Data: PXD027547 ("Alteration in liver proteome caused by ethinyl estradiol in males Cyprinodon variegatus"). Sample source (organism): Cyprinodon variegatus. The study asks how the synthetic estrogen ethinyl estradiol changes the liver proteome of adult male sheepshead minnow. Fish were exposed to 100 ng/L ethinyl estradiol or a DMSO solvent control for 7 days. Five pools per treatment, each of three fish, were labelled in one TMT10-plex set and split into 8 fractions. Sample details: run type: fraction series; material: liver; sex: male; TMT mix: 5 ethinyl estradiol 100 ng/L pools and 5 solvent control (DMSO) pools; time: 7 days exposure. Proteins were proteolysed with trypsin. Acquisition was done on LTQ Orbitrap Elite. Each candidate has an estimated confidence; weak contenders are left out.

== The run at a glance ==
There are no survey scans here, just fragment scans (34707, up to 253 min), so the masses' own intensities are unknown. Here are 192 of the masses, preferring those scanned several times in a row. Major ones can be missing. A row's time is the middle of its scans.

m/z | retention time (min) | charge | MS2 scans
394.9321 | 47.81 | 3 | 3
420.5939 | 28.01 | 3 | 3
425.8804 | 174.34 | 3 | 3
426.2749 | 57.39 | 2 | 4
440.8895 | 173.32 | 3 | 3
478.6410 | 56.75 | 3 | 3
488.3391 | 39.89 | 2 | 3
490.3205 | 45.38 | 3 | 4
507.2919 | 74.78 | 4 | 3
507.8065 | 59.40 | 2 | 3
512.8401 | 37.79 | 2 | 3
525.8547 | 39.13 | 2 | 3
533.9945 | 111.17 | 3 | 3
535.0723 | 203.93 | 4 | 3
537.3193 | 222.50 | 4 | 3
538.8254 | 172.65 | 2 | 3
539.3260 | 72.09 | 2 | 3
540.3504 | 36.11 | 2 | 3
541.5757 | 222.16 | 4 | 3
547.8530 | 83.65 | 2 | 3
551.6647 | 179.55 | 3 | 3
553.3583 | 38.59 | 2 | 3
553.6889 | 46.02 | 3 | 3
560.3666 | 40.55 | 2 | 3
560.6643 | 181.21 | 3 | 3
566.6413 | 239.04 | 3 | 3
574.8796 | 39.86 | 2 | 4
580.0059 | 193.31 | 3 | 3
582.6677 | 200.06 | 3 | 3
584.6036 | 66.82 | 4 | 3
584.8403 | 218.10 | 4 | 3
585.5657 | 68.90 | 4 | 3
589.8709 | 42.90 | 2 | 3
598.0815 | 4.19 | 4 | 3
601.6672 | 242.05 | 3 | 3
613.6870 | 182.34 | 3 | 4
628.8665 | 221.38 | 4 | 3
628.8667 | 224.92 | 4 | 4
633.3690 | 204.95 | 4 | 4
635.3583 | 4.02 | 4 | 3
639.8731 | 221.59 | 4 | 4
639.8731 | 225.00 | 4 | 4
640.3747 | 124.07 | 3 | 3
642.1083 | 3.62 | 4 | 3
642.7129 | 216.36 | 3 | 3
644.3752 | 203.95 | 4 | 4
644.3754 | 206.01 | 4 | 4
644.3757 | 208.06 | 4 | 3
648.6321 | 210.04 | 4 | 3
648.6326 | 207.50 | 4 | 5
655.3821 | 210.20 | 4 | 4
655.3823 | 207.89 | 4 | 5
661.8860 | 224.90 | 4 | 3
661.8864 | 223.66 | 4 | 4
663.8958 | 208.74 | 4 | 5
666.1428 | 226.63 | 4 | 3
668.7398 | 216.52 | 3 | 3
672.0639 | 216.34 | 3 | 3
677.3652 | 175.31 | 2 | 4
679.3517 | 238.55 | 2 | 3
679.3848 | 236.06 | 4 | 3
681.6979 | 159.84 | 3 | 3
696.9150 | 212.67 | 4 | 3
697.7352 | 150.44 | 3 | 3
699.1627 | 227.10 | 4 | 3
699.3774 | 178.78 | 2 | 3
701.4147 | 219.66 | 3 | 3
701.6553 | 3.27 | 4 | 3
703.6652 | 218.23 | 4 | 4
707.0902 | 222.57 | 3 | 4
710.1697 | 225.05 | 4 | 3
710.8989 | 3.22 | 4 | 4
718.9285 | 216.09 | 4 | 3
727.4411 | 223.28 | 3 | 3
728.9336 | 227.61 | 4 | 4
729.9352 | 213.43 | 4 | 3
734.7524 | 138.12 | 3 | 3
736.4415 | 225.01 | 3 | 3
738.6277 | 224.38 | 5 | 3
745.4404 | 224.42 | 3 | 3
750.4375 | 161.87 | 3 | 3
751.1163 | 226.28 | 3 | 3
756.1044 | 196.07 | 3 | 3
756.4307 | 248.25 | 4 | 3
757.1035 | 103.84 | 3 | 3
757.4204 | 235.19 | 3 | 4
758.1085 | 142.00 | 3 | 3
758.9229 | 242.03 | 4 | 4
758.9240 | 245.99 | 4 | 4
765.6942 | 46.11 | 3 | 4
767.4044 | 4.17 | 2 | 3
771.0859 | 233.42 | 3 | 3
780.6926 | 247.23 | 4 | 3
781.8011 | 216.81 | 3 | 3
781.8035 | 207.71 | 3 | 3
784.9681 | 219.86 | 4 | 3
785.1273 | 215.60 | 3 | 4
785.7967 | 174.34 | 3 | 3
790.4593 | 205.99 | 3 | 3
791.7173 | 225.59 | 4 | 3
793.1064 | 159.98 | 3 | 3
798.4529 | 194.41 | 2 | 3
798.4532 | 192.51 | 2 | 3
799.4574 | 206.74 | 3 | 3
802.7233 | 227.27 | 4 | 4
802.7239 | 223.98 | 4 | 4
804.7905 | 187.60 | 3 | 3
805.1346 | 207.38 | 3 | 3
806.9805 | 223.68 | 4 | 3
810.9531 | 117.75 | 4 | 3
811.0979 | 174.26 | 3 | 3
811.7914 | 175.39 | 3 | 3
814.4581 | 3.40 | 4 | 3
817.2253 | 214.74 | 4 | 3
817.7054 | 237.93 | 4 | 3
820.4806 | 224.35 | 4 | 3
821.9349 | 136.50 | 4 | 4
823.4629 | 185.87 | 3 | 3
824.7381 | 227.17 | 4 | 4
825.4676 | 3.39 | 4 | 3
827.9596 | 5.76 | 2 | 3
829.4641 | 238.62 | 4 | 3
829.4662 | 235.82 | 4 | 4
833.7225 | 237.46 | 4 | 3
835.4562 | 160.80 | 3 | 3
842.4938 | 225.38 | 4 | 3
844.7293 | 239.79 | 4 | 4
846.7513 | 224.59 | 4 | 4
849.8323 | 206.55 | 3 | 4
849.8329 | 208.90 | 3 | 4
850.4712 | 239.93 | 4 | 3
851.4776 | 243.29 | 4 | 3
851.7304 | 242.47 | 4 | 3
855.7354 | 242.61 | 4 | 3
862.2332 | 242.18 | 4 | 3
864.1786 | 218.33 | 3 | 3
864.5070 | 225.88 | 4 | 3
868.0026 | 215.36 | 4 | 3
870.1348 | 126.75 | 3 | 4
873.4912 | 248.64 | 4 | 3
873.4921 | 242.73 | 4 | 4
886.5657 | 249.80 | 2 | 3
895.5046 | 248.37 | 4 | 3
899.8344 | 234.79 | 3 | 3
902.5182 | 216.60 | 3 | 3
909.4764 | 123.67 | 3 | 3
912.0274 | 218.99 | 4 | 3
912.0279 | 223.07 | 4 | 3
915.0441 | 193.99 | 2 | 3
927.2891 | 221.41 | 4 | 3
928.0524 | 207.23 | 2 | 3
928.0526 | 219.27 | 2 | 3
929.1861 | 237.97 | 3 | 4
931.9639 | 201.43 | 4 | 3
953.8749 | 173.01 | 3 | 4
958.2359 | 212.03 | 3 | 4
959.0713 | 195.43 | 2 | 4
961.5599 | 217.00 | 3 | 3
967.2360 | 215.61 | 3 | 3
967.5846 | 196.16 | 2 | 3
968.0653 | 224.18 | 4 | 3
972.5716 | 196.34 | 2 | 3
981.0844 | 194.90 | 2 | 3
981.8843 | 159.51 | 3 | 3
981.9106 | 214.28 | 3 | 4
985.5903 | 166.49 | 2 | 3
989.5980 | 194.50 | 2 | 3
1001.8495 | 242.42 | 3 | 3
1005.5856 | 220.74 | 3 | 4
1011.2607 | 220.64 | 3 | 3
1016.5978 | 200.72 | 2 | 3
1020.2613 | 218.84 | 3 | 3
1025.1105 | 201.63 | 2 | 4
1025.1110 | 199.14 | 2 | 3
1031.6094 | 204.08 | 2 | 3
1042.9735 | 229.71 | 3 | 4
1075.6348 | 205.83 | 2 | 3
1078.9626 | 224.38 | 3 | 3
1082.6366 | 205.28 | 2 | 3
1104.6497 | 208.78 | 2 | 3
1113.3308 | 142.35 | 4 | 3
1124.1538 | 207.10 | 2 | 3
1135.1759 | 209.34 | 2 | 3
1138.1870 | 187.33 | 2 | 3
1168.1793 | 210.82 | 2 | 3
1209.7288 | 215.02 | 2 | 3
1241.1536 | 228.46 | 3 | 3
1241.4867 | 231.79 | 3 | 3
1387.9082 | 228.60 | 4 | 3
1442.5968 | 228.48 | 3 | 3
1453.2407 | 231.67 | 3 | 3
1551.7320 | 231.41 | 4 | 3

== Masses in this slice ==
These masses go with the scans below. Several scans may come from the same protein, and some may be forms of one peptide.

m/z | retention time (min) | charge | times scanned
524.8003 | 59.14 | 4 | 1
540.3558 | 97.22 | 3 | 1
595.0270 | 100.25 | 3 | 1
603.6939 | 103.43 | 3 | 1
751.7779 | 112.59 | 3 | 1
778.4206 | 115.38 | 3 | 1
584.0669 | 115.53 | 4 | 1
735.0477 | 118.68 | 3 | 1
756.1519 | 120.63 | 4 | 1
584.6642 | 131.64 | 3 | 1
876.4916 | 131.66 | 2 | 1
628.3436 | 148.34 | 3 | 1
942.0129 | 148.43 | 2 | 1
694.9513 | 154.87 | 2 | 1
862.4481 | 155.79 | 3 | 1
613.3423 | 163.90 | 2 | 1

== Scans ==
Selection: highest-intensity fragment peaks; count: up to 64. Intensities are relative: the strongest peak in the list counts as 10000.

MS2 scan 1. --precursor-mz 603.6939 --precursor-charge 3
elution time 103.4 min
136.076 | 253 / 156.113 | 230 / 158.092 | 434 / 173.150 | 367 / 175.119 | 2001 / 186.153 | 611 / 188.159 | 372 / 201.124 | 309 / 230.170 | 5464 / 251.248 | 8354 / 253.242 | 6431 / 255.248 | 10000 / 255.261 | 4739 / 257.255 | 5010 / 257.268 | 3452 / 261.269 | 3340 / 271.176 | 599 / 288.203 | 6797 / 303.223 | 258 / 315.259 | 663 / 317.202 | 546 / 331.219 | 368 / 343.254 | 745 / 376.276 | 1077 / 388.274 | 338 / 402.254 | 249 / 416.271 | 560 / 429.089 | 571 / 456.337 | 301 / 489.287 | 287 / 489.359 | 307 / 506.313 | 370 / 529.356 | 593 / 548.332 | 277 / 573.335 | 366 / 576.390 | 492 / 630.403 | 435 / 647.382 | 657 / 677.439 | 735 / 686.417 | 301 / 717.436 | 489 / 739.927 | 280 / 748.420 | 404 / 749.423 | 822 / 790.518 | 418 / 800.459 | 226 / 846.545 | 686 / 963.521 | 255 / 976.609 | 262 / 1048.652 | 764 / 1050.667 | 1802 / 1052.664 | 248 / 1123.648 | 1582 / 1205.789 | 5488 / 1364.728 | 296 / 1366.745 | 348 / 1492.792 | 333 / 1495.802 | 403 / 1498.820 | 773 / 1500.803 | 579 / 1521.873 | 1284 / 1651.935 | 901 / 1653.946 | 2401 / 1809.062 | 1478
Possible identities:
- [TMT6plex]-TASK[TMT6plex]YNLGLDLR | 0.99
Source protein: Glutamate dehydrogenase (A0A3Q2DEG7)
Fragment matches: 136.076: imm(Y), 158.092: y1-NH3+, 175.119: y1+, 230.170: tag ion, 271.176: y2-NH3+, 288.203: y2+, 303.223: a1+, 331.219: b1+, 402.254: b2+, 489.287: b3+, 573.335: y5+, 647.382: b8++, 686.417: y6+, 739.927: y11++, 800.459: y7+, 846.545: b4+, 963.521: y8+, 1123.648: b6+, 1521.873: b10+, 1809.062: precursor+
Looks chimeric with: [TMT6plex]-SVLTSLK[TMT6plex], 2+, precursor 603.40. Ions: 376.276: y1+, 416.271: b2+, 489.359: y2+, 529.356: b3+, 576.390: y3+, 630.403: b4+, 677.439: y4+, 717.436: b5+, 790.518: y5+

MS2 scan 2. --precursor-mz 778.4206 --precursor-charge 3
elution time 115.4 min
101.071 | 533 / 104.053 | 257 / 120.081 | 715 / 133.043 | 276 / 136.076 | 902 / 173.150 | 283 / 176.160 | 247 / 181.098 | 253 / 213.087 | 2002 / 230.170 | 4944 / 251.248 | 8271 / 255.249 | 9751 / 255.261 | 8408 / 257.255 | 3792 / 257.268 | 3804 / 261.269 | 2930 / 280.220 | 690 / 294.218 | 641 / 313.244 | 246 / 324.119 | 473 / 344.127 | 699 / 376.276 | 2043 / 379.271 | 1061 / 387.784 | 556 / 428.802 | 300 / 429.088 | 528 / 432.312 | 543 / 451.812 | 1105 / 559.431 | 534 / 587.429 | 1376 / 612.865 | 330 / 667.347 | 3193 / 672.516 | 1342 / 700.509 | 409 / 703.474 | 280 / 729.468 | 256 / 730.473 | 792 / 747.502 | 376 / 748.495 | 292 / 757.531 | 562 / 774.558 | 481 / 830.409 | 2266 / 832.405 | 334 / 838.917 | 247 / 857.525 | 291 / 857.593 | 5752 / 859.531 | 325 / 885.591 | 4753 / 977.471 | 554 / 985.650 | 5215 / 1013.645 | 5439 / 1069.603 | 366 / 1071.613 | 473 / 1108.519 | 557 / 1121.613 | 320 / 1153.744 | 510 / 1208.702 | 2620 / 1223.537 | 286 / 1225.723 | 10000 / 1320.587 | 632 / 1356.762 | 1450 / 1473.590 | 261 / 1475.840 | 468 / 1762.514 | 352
Possible identities:
- [TMT6plex]-K[TMT6plex]LGQQPDMFYC[Carbamidomethyl]MK[TMT6plex] | 0.99
Source protein: alanine transaminase (A0A3Q2EGZ6)
Fragment matches: 101.071: imm(Q), 104.053: imm(M), 120.081: imm(F), 133.043: imm(C(cam)), 136.076: imm(Y), 230.170: tag ion, 294.218: b1++, 344.127: internal PDM, 376.276: y1+, 379.271: b3++, 559.431: a1+, 587.429: b1+, 667.347: y3+, 672.516: a2+, 700.509: b2+, 757.531: b3+, 830.409: y4+, 857.593: a4+, 885.591: b4+, 977.471: y5+, 985.650: a5+, 1013.645: b5+, 1108.519: y6+, 1208.702: b7-NH3+, 1223.537: y7+, 1225.723: b7+, 1320.587: y8+, 1356.762: b8+

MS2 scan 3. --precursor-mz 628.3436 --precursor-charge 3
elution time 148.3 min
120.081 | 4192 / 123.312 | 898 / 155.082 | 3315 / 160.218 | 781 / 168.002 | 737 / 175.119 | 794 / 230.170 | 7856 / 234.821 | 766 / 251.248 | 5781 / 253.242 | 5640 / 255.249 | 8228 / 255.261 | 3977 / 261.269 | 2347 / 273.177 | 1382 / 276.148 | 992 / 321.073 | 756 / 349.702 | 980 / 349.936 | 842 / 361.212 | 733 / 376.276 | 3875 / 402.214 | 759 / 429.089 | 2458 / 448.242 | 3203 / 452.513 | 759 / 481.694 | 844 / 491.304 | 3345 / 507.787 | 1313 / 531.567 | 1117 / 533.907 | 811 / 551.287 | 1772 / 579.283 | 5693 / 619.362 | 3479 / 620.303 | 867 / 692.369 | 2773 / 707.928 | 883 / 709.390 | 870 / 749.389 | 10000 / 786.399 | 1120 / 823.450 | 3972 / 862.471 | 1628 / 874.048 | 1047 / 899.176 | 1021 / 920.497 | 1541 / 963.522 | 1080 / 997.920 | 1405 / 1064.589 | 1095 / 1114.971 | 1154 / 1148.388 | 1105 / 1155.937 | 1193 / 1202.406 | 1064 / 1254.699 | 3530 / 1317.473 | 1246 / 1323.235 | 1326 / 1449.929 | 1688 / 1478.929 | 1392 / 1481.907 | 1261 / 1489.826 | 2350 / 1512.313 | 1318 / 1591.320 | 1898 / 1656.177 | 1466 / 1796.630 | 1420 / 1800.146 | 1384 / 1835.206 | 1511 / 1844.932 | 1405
Possible identities:
- [TMT6plex]-MSMLGLTPGFQDK[TMT6plex] | 0.99
Source protein: Glutamate dehydrogenase (A0A3Q2DEG7)
Fragment matches: 120.081: imm(F), 230.170: tag ion, 361.212: b1+, 376.276: y1+, 448.242: b2+, 491.304: y2+, 551.287: a3+, 579.283: b3+, 619.362: y3+, 692.369: b4+, 709.390: y11-H2O++, 749.389: b5+, 823.450: y5+, 862.471: b6+, 920.497: y6+, 963.522: b7+

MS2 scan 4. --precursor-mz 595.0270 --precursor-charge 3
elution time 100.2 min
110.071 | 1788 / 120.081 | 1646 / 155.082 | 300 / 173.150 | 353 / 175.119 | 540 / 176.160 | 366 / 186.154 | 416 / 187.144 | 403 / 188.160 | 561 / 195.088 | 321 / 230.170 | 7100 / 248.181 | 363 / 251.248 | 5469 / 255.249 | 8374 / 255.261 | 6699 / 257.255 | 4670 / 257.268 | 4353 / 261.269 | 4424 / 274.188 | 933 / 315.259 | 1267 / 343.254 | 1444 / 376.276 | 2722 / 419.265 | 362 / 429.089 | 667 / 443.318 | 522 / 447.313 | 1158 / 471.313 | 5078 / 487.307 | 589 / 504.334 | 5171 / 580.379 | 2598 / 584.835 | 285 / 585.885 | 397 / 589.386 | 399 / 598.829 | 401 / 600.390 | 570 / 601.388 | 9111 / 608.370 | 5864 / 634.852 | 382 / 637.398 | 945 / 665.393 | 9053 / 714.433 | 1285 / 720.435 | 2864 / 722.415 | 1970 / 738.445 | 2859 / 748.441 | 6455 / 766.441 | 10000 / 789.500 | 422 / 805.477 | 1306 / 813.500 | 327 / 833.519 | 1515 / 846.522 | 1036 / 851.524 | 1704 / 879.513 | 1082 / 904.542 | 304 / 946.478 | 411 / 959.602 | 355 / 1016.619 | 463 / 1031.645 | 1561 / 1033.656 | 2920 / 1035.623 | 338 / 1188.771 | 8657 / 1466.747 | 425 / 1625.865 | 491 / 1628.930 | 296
Possible identities:
- [TMT6plex]-LQHGTIVGFPGAK[TMT6plex] | 0.99
Source protein: Glutamate dehydrogenase (A0A3Q2DEG7)
Fragment matches: 110.071: imm(H), 120.081: imm(F), 155.082: internal PG, 195.088: internal HG, 230.170: tag ion, 315.259: a1+, 343.254: b1+, 376.276: y1+, 443.318: a2+, 447.313: y2+, 471.313: b2+, 487.307: y3-NH3+, 504.334: y3+, 580.379: a3+, 601.388: y4+, 608.370: b3+, 637.398: a4+, 665.393: b4+, 738.445: a5+, 766.441: b5+, 805.477: y6+, 904.542: y7+, 1035.623: b8+

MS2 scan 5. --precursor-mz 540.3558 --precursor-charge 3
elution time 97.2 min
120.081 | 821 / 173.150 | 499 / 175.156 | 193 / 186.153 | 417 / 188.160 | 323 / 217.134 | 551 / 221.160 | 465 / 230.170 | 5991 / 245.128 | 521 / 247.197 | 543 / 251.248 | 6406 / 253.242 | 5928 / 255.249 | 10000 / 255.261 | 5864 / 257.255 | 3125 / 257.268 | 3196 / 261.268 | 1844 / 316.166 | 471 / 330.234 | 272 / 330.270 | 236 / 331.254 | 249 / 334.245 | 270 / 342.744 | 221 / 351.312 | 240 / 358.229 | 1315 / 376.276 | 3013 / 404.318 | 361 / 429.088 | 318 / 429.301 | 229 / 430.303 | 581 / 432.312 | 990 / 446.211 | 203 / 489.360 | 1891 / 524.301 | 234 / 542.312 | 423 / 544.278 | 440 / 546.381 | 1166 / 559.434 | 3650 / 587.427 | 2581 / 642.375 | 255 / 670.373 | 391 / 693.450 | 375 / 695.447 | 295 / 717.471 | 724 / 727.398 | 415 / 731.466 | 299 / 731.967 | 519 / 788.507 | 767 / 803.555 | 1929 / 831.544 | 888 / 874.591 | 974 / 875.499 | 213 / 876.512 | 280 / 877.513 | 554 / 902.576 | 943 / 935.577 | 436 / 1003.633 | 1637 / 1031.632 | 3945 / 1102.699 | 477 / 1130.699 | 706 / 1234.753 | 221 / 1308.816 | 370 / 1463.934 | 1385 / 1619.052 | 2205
Possible identities:
- [TMT6plex]-K[TMT6plex]PFAEVIK[TMT6plex] | 0.99
Source protein: alanine transaminase (A0A3Q2EGZ6)
Fragment matches: 120.081: imm(F), 230.170: tag ion, 316.166: internal PFA, 342.744: b2++, 376.276: y1+, 489.360: y2+, 544.278: internal PFAEV, 559.434: a1+, 587.427: b1+, 717.471: y4+, 788.507: y5+, 803.555: a3+, 831.544: b3+, 935.577: y6+, 1003.633: a5+, 1031.632: b5+, 1102.699: a6+, 1130.699: b6+, 1619.052: precursor+

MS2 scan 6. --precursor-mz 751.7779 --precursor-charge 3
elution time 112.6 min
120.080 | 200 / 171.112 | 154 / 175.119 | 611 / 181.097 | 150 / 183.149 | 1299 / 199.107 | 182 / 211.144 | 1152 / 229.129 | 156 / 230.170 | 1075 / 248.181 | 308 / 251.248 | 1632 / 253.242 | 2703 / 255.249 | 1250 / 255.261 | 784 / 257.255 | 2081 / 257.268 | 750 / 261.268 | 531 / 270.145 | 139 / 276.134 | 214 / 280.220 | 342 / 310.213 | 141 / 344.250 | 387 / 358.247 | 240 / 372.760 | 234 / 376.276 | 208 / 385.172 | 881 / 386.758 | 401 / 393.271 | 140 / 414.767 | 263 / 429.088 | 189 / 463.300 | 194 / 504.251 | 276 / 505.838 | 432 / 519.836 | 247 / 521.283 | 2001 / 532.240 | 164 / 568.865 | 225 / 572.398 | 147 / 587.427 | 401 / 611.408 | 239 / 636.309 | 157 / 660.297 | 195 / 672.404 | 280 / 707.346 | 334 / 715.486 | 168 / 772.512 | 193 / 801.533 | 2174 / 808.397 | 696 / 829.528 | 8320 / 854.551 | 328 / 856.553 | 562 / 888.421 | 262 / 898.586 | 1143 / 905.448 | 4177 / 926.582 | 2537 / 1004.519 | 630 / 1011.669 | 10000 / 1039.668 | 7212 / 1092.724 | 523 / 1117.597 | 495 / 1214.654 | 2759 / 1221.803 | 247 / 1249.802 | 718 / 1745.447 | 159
Possible identities:
- [TMT6plex]-K[TMT6plex]QGGPIPIVPTADFQAR | 0.99
Source protein: Glutamate dehydrogenase (A0A3Q2DEG7)
Fragment matches: 120.080: imm(F), 171.112: internal PT-CO, 175.119: y1+, 181.097: internal PT-H2O, 183.149: internal PI-CO, 199.107: internal PT, 211.144: internal PI, 229.129: y2-NH3+, 230.170: tag ion, 270.145: internal PTA, 276.134: internal FQ, 310.213: internal PIV, 358.247: b2++, 385.172: internal PTAD, 386.758: b3++, 521.283: y4+, 532.240: internal PTADF, 568.865: b7++, 587.427: b1+, 636.309: y5+, 660.297: internal PTADFQ, 707.346: y6+, 715.486: b2+, 772.512: b3+, 801.533: a4+, 808.397: y7+, 829.528: b4+, 888.421: y8-NH3+, 898.586: a5+, 905.448: y8+, 926.582: b5+, 1004.519: y9+, 1011.669: a6+, 1039.668: b6+, 1117.597: y10+, 1214.654: y11+, 1221.803: a8+, 1249.802: b8+

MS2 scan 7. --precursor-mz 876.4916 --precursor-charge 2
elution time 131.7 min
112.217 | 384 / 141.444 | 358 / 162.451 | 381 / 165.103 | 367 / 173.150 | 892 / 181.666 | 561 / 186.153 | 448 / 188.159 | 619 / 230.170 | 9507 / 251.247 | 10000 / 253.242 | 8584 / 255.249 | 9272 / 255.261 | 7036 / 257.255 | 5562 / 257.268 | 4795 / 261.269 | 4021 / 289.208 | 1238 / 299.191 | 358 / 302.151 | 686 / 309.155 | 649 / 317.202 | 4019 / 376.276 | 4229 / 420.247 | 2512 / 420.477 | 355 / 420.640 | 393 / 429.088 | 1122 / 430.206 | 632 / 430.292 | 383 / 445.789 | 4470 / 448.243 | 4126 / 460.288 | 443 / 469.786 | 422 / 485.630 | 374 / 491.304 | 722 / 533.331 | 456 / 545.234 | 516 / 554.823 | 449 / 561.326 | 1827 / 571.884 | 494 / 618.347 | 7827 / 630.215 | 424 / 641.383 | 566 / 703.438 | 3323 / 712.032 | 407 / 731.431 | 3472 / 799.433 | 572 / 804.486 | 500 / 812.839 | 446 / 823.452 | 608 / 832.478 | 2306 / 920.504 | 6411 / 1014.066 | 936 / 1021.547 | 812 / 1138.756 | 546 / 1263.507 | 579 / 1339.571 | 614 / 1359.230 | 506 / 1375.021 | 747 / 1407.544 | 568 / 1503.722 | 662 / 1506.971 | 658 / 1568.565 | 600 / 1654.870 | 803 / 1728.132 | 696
Against scan 3, the neutral mass is about 131.04 Da lighter. Recurring here: that scan's y1+, y2+, y5+ and y6+. Moved by the same mass: that scan's b2+ to 317.202 (b1+ here), b3+ to 448.243 (b2+ here), b4+ to 561.326 (b3+ here), b5+ to 618.347 (b4+ here), b6+ to 731.431 (b5+ here).
Possible identities:
- [TMT6plex]-SMLGLTPGFQDK[TMT6plex] | 0.99
Source protein: Glutamate dehydrogenase (A0A3Q2DEG7)
Fragment matches: 230.170: tag ion, 289.208: a1+, 302.151: internal MLG, 317.202: b1+, 376.276: y1+, 420.247: a2+, 430.206: internal PGFQ, 448.243: b2+, 491.304: y2+, 533.331: a3+, 545.234: internal PGFQD, 561.326: b3+, 618.347: b4+, 703.438: a5+, 731.431: b5+, 804.486: a6+, 823.452: y5+, 832.478: b6+, 920.504: y6+, 1021.547: y7+

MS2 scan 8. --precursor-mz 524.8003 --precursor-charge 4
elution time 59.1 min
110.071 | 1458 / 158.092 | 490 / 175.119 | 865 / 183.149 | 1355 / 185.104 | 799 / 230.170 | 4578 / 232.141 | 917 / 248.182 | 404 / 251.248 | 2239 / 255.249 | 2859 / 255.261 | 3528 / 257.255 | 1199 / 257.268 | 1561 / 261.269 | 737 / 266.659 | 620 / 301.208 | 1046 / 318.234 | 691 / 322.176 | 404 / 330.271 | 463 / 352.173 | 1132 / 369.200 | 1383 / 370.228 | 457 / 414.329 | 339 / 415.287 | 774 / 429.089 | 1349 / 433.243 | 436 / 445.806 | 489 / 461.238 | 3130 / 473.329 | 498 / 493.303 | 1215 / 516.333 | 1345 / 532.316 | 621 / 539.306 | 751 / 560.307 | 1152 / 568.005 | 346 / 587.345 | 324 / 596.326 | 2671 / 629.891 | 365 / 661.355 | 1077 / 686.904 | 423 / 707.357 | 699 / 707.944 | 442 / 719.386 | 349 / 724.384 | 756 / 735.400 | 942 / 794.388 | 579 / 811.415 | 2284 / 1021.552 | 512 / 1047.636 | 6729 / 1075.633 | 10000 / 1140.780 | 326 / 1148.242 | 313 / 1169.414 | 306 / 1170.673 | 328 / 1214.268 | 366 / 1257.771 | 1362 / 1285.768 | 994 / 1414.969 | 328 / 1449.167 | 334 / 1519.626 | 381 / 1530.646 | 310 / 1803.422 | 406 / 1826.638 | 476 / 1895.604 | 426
Possible identities:
- [TMT6plex]-AC[Carbamidomethyl]VTGK[TMT6plex]PISQGGIHGR | 0.99
Source protein: Glutamate dehydrogenase (A0A3Q2DEG7)
Fragment matches: 110.071: imm(H), 158.092: y1-NH3+, 175.119: y1+, 185.104: y3++, 230.170: tag ion, 232.141: y2+, 301.208: b1+, 352.173: y3-NH3+, 369.200: y3+, 415.287: internal GK[TMT6plex], 433.243: a2+, 461.238: b2+, 516.333: internal TGK[TMT6plex], 532.316: a3+, 539.306: y5+, 560.307: b3+, 596.326: y6+, 661.355: b4+, 686.904: b9++, 707.357: y7-NH3+, 724.384: y7+, 794.388: y8-NH3+, 811.415: y8+, 1021.552: y10+, 1047.636: a6+, 1075.633: b6+, 1257.771: a8+, 1285.768: b8+

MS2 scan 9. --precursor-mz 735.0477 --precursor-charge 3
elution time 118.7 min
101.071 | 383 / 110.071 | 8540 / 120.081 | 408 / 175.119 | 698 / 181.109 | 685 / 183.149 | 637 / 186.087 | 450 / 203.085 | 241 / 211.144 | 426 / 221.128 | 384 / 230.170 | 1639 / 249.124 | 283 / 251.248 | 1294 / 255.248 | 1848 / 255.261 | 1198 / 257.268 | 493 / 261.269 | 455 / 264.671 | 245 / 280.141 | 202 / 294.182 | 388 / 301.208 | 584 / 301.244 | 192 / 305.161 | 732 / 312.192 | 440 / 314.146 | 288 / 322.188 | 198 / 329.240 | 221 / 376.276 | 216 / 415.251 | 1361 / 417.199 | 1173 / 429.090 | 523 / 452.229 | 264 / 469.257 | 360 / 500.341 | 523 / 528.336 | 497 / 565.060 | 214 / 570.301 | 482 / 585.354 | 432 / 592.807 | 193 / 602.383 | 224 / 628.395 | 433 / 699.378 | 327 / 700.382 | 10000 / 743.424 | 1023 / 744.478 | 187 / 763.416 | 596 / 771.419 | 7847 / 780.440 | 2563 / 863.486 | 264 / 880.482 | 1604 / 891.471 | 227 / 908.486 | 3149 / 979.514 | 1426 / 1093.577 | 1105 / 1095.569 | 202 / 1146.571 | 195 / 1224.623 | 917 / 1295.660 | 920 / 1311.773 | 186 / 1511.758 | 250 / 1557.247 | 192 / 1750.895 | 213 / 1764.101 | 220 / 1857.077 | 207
Possible identities:
- [TMT6plex]-ANIGDAHAMGQQPITFFR | 0.99
Source protein: alanine transaminase (A0A3Q2EGZ6)
Fragment matches: 101.071: imm(Q), 110.071: imm(H), 120.081: imm(F), 175.119: y1+, 183.149: internal PI-CO, 186.087: internal GQ, 203.085: internal AM, 211.144: internal PI, 221.128: internal TF-CO, 230.170: tag ion, 249.124: internal TF, 280.141: internal AHA, 294.182: internal PIT-H2O, 301.208: b1+, 305.161: y2-NH3+, 312.192: internal PIT, 314.146: internal GQQ, 322.188: y2+, 415.251: b2+, 452.229: y3-NH3+, 469.257: y3+, 500.341: a3+, 528.336: b3+, 570.301: y4+, 585.354: b4+, 700.382: b5+, 743.424: a6+, 763.416: y6-NH3+, 771.419: b6+, 780.440: y6+, 880.482: a7+, 891.471: y7-NH3+, 908.486: b7+, 979.514: b8+, 1093.577: y9+, 1224.623: y10+

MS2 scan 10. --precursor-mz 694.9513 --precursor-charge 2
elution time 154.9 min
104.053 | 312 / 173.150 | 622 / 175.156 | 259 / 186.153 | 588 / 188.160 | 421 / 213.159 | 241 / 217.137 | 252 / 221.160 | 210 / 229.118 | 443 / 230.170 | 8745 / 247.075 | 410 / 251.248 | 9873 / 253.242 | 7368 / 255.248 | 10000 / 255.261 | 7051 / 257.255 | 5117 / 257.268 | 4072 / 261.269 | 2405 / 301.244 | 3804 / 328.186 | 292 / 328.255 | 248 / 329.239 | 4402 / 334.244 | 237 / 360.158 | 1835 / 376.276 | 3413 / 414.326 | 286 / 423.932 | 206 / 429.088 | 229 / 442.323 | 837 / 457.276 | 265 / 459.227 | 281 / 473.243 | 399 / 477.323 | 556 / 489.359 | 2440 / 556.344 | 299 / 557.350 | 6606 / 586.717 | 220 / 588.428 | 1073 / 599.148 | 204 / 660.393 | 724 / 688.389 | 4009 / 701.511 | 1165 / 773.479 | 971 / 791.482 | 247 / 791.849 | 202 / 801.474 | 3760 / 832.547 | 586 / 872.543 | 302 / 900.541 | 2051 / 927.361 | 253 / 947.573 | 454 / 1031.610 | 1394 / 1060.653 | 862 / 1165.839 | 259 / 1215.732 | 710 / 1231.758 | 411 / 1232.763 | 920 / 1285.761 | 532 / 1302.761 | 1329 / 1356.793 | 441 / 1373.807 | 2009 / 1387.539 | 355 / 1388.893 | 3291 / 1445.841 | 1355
Possible identities:
- [TMT6plex]-VIDMLVIK[TMT6plex] | 0.99
Source protein: NADH dehydrogenase [ubiquinone] 1 alpha subcomplex subunit 6 (A0A3Q2FH80)
Fragment matches: 104.053: imm(M), 230.170: tag ion, 301.244: a1+, 329.239: b1+, 360.158: internal IDM, 376.276: y1+, 414.326: a2+, 442.323: b2+, 459.227: internal DMLV, 473.243: internal IDML, 489.359: y2+, 557.350: b3+, 588.428: y3+, 660.393: a4+, 688.389: b4+, 701.511: y4+, 773.479: a5+, 801.474: b5+, 832.547: y5+, 872.543: a6+, 900.541: b6+, 947.573: y6+, 1060.653: y7+, 1388.893: precursor+
Looks chimeric with: [TMT6plex]-SK[TMT6plex]LEDIASAALAANAVSQVTK[TMT6plex], 4+, precursor 694.41. Ions: 477.323: y2+, 791.482: y5+, 1031.610: b5+, 1215.732: b7+, 1302.761: b8+, 1373.807: b9+

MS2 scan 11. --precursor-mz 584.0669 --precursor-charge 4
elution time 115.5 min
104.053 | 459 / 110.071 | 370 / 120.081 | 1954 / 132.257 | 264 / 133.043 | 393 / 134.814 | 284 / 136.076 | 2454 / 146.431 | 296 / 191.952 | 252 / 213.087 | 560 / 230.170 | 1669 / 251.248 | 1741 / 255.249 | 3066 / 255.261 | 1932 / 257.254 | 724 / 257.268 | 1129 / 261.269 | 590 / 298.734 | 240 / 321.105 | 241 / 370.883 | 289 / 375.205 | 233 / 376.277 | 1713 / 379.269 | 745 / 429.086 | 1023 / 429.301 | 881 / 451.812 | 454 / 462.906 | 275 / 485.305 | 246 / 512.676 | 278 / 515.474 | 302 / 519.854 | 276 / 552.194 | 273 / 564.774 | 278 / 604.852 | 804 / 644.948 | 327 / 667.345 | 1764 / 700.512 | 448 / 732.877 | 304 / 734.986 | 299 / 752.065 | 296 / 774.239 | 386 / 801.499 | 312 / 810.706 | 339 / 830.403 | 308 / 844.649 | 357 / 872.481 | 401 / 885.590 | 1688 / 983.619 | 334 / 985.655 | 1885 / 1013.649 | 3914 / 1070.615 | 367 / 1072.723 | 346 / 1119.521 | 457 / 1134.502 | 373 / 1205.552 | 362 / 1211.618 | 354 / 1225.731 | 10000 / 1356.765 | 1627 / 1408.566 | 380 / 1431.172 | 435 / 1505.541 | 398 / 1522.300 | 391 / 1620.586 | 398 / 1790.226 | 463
The same neutral mass as scan 2, at another charge and at about the same time. The peaks in common include that scan's b3++, b4+, b5+, b7+, b8+, y1+, y3+ and y4+.
Possible identities:
- [TMT6plex]-K[TMT6plex]LGQQPDMFYC[Carbamidomethyl]MK[TMT6plex] | 0.99
Source protein: alanine transaminase (A0A3Q2EGZ6)
Fragment matches: 104.053: imm(M), 120.081: imm(F), 133.043: imm(C(cam)), 136.076: imm(Y), 213.087: internal PD, 230.170: tag ion, 376.277: y1+, 379.269: b3++, 604.852: b7-NH3++, 667.345: y3+, 700.512: b2+, 830.403: y4+, 885.590: b4+, 985.655: a5+, 1013.649: b5+, 1225.731: b7+, 1356.765: b8+

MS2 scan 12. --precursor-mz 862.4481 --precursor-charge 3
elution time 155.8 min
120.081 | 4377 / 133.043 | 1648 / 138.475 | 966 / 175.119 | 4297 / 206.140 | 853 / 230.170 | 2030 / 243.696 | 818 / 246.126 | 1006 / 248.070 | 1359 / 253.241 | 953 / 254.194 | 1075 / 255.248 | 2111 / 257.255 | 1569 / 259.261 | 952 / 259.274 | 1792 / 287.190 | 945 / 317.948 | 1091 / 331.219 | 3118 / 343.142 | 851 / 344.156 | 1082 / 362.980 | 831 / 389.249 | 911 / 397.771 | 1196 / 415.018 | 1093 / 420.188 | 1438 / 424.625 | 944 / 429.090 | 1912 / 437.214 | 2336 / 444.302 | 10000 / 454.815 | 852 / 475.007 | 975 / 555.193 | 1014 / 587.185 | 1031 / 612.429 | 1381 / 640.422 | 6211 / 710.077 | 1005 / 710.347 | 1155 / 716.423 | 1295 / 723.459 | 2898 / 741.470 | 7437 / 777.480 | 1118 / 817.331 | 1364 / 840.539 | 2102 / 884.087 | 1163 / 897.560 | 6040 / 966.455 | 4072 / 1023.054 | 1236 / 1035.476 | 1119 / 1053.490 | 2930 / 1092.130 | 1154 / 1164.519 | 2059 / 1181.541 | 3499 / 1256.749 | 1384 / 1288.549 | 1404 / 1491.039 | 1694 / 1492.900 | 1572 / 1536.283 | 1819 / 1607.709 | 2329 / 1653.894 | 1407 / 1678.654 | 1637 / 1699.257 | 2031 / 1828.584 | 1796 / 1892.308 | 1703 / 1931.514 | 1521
Possible identities: unassigned

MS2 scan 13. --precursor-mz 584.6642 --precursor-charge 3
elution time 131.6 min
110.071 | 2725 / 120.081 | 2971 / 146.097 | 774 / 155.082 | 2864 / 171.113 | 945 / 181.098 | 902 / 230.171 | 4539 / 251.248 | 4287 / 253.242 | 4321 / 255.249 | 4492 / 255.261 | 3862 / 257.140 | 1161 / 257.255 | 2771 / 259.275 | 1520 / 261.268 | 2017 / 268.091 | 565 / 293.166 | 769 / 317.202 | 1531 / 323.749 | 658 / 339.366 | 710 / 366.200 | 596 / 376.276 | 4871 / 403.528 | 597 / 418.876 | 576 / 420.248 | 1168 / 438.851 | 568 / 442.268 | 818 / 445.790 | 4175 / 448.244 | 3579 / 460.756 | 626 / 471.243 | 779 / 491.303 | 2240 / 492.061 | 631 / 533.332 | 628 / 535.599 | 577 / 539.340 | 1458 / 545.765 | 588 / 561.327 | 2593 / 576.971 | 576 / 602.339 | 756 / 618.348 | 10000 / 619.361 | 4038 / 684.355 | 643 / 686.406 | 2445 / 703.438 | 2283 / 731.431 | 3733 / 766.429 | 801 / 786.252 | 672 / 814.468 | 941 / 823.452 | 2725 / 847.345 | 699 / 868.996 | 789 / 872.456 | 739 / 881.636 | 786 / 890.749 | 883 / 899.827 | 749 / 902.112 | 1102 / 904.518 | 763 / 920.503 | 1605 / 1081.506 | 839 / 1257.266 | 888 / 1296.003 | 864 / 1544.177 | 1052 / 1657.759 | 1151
Same neutral mass as scan 7, at another charge and at about the same time. Recurring here: that scan's b2+, b3+, b4+, b5+, y1+, y2+, y5+ and y6+.
Possible identities:
- [TMT6plex]-SMLGLTPGFQDK[TMT6plex] | 0.99
Source protein: Glutamate dehydrogenase (A0A3Q2DEG7)
Fragment matches: 120.081: imm(F), 230.171: tag ion, 317.202: b1+, 376.276: y1+, 420.248: a2+, 448.244: b2+, 460.756: y6++, 491.303: y2+, 533.332: a3+, 561.327: b3+, 602.339: y3-NH3+, 618.348: b4+, 619.361: y3+, 703.438: a5+, 731.431: b5+, 766.429: y4+, 814.468: b6-H2O+, 823.452: y5+, 920.503: y6+

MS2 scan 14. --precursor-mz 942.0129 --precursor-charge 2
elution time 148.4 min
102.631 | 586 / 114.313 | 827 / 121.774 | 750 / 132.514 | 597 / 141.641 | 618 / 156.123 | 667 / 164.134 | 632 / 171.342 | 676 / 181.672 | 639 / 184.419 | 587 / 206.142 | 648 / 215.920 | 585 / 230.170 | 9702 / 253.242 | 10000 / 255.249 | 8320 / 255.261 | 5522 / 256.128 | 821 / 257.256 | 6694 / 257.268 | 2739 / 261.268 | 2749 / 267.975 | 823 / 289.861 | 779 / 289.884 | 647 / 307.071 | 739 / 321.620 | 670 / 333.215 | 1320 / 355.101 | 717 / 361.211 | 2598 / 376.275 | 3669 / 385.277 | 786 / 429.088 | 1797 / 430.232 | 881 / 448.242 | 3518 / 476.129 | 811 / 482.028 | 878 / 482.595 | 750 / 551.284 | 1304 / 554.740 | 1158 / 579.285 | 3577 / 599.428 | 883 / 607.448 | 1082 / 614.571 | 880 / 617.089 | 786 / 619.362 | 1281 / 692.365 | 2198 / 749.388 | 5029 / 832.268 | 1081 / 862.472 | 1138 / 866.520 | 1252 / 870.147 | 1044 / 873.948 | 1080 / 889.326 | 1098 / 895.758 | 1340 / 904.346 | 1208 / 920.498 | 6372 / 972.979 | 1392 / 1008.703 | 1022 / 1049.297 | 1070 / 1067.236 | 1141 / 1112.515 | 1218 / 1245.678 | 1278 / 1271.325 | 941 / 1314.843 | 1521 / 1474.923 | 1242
Same neutral mass as scan 3, at another charge and at about the same time. Shared peaks include scan 3's b2+, b3+, b4+, b5+, b6+, y1+, y3+ and y6+.
Possible identities:
- [TMT6plex]-MSMLGLTPGFQDK[TMT6plex] | 0.99
Source protein: Glutamate dehydrogenase (A0A3Q2DEG7)
Fragment matches: 230.170: tag ion, 256.128: internal TPG, 333.215: a1+, 361.211: b1+, 376.275: y1+, 430.232: b2-H2O+, 448.242: b2+, 551.284: a3+, 579.285: b3+, 619.362: y3+, 692.365: b4+, 749.388: b5+, 862.472: b6+, 920.498: y6+

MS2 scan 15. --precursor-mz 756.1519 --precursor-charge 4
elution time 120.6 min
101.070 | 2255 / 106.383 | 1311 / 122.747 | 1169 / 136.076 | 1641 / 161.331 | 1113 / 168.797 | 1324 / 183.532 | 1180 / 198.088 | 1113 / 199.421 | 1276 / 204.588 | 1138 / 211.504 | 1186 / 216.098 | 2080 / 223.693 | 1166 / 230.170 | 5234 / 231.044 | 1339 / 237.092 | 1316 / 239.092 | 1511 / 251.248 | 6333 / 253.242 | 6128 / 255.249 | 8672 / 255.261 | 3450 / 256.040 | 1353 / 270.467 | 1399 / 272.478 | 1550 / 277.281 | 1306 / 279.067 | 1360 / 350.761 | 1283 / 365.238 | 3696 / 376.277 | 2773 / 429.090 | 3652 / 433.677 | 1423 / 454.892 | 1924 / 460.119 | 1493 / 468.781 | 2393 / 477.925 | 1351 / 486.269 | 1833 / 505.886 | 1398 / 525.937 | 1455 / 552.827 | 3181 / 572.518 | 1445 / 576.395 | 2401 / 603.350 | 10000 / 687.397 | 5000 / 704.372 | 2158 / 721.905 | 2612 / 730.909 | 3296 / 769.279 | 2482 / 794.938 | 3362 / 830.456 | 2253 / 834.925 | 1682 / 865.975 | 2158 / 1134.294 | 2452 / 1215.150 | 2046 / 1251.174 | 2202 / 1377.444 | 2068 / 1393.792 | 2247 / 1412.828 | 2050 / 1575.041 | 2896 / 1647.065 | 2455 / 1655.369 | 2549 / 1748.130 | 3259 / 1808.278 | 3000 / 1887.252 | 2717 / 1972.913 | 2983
Possible identities: no peptide assigned

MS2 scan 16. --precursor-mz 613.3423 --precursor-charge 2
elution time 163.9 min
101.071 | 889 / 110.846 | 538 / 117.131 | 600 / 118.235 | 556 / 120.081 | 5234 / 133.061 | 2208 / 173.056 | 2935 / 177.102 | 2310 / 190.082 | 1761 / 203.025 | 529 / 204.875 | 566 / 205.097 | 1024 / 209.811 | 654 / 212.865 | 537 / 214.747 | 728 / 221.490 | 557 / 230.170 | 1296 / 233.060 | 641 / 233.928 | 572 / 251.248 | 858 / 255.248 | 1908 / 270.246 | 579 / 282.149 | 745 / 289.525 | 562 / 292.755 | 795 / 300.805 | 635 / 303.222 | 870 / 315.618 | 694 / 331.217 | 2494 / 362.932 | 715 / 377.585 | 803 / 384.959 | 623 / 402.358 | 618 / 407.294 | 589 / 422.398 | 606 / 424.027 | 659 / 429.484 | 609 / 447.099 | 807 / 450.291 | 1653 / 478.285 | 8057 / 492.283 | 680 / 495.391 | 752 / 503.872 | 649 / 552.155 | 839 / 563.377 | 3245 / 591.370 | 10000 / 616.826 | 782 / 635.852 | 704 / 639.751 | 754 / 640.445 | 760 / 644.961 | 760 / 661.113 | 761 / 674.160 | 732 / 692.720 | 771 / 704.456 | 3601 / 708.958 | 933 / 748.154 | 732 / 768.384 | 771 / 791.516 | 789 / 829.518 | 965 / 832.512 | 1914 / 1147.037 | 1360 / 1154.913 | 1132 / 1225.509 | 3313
Possible identities:
- [TMT6plex]-TFIIQGFGN | 0.99
Source protein: Glutamate dehydrogenase (A0A3Q2DEG7)
Fragment matches: 101.071: imm(Q), 120.081: imm(F), 133.061: y1+, 173.056: y2-NH3+, 177.102: internal GF-CO, 190.082: y2+, 205.097: internal GF, 230.170: tag ion, 303.222: a1+, 331.217: b1+, 450.291: a2+, 478.285: b2+, 563.377: a3+, 591.370: b3+, 704.456: b4+, 832.512: b5+

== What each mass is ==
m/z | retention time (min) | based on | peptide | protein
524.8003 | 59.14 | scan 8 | [TMT6plex]-AC[Carbamidomethyl]VTGK[TMT6plex]PISQGGIHGR | Glutamate dehydrogenase (A0A3Q2DEG7)
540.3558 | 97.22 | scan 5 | [TMT6plex]-K[TMT6plex]PFAEVIK[TMT6plex] | alanine transaminase (A0A3Q2EGZ6)
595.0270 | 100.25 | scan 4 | [TMT6plex]-LQHGTIVGFPGAK[TMT6plex] | Glutamate dehydrogenase (A0A3Q2DEG7)
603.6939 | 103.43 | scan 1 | [TMT6plex]-TASK[TMT6plex]YNLGLDLR | Glutamate dehydrogenase (A0A3Q2DEG7)
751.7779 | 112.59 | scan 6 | [TMT6plex]-K[TMT6plex]QGGPIPIVPTADFQAR | Glutamate dehydrogenase (A0A3Q2DEG7)
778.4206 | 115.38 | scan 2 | [TMT6plex]-K[TMT6plex]LGQQPDMFYC[Carbamidomethyl]MK[TMT6plex] | alanine transaminase (A0A3Q2EGZ6)
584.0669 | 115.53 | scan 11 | [TMT6plex]-K[TMT6plex]LGQQPDMFYC[Carbamidomethyl]MK[TMT6plex] | alanine transaminase (A0A3Q2EGZ6)
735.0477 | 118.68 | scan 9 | [TMT6plex]-ANIGDAHAMGQQPITFFR | alanine transaminase (A0A3Q2EGZ6)
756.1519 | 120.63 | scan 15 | no label | -
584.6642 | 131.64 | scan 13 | [TMT6plex]-SMLGLTPGFQDK[TMT6plex] | Glutamate dehydrogenase (A0A3Q2DEG7)
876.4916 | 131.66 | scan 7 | [TMT6plex]-SMLGLTPGFQDK[TMT6plex] | Glutamate dehydrogenase (A0A3Q2DEG7)
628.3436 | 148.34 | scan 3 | [TMT6plex]-MSMLGLTPGFQDK[TMT6plex] | Glutamate dehydrogenase (A0A3Q2DEG7)
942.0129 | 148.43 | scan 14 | [TMT6plex]-MSMLGLTPGFQDK[TMT6plex] | Glutamate dehydrogenase (A0A3Q2DEG7)
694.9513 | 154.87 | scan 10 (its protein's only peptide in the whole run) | [TMT6plex]-VIDMLVIK[TMT6plex] | NADH dehydrogenase [ubiquinone] 1 alpha subcomplex subunit 6 (A0A3Q2FH80) (rests on one peptide)
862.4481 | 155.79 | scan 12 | no label | -
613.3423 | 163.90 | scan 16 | [TMT6plex]-TFIIQGFGN | Glutamate dehydrogenase (A0A3Q2DEG7)

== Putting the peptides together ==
- Scans 1, 3, 4, 6, 7, 8, 13, 14 and 16: 7 peptides of Glutamate dehydrogenase (A0A3Q2DEG7). These scans cover residues 206-221, 243-264, 306-318, 433-449 and 477-488 of its 511 residues.
- Scans 2, 5, 9 and 11: 3 peptides of alanine transaminase (A0A3Q2EGZ6). These scans cover residues 78-103 and 450-462 of its 516 residues.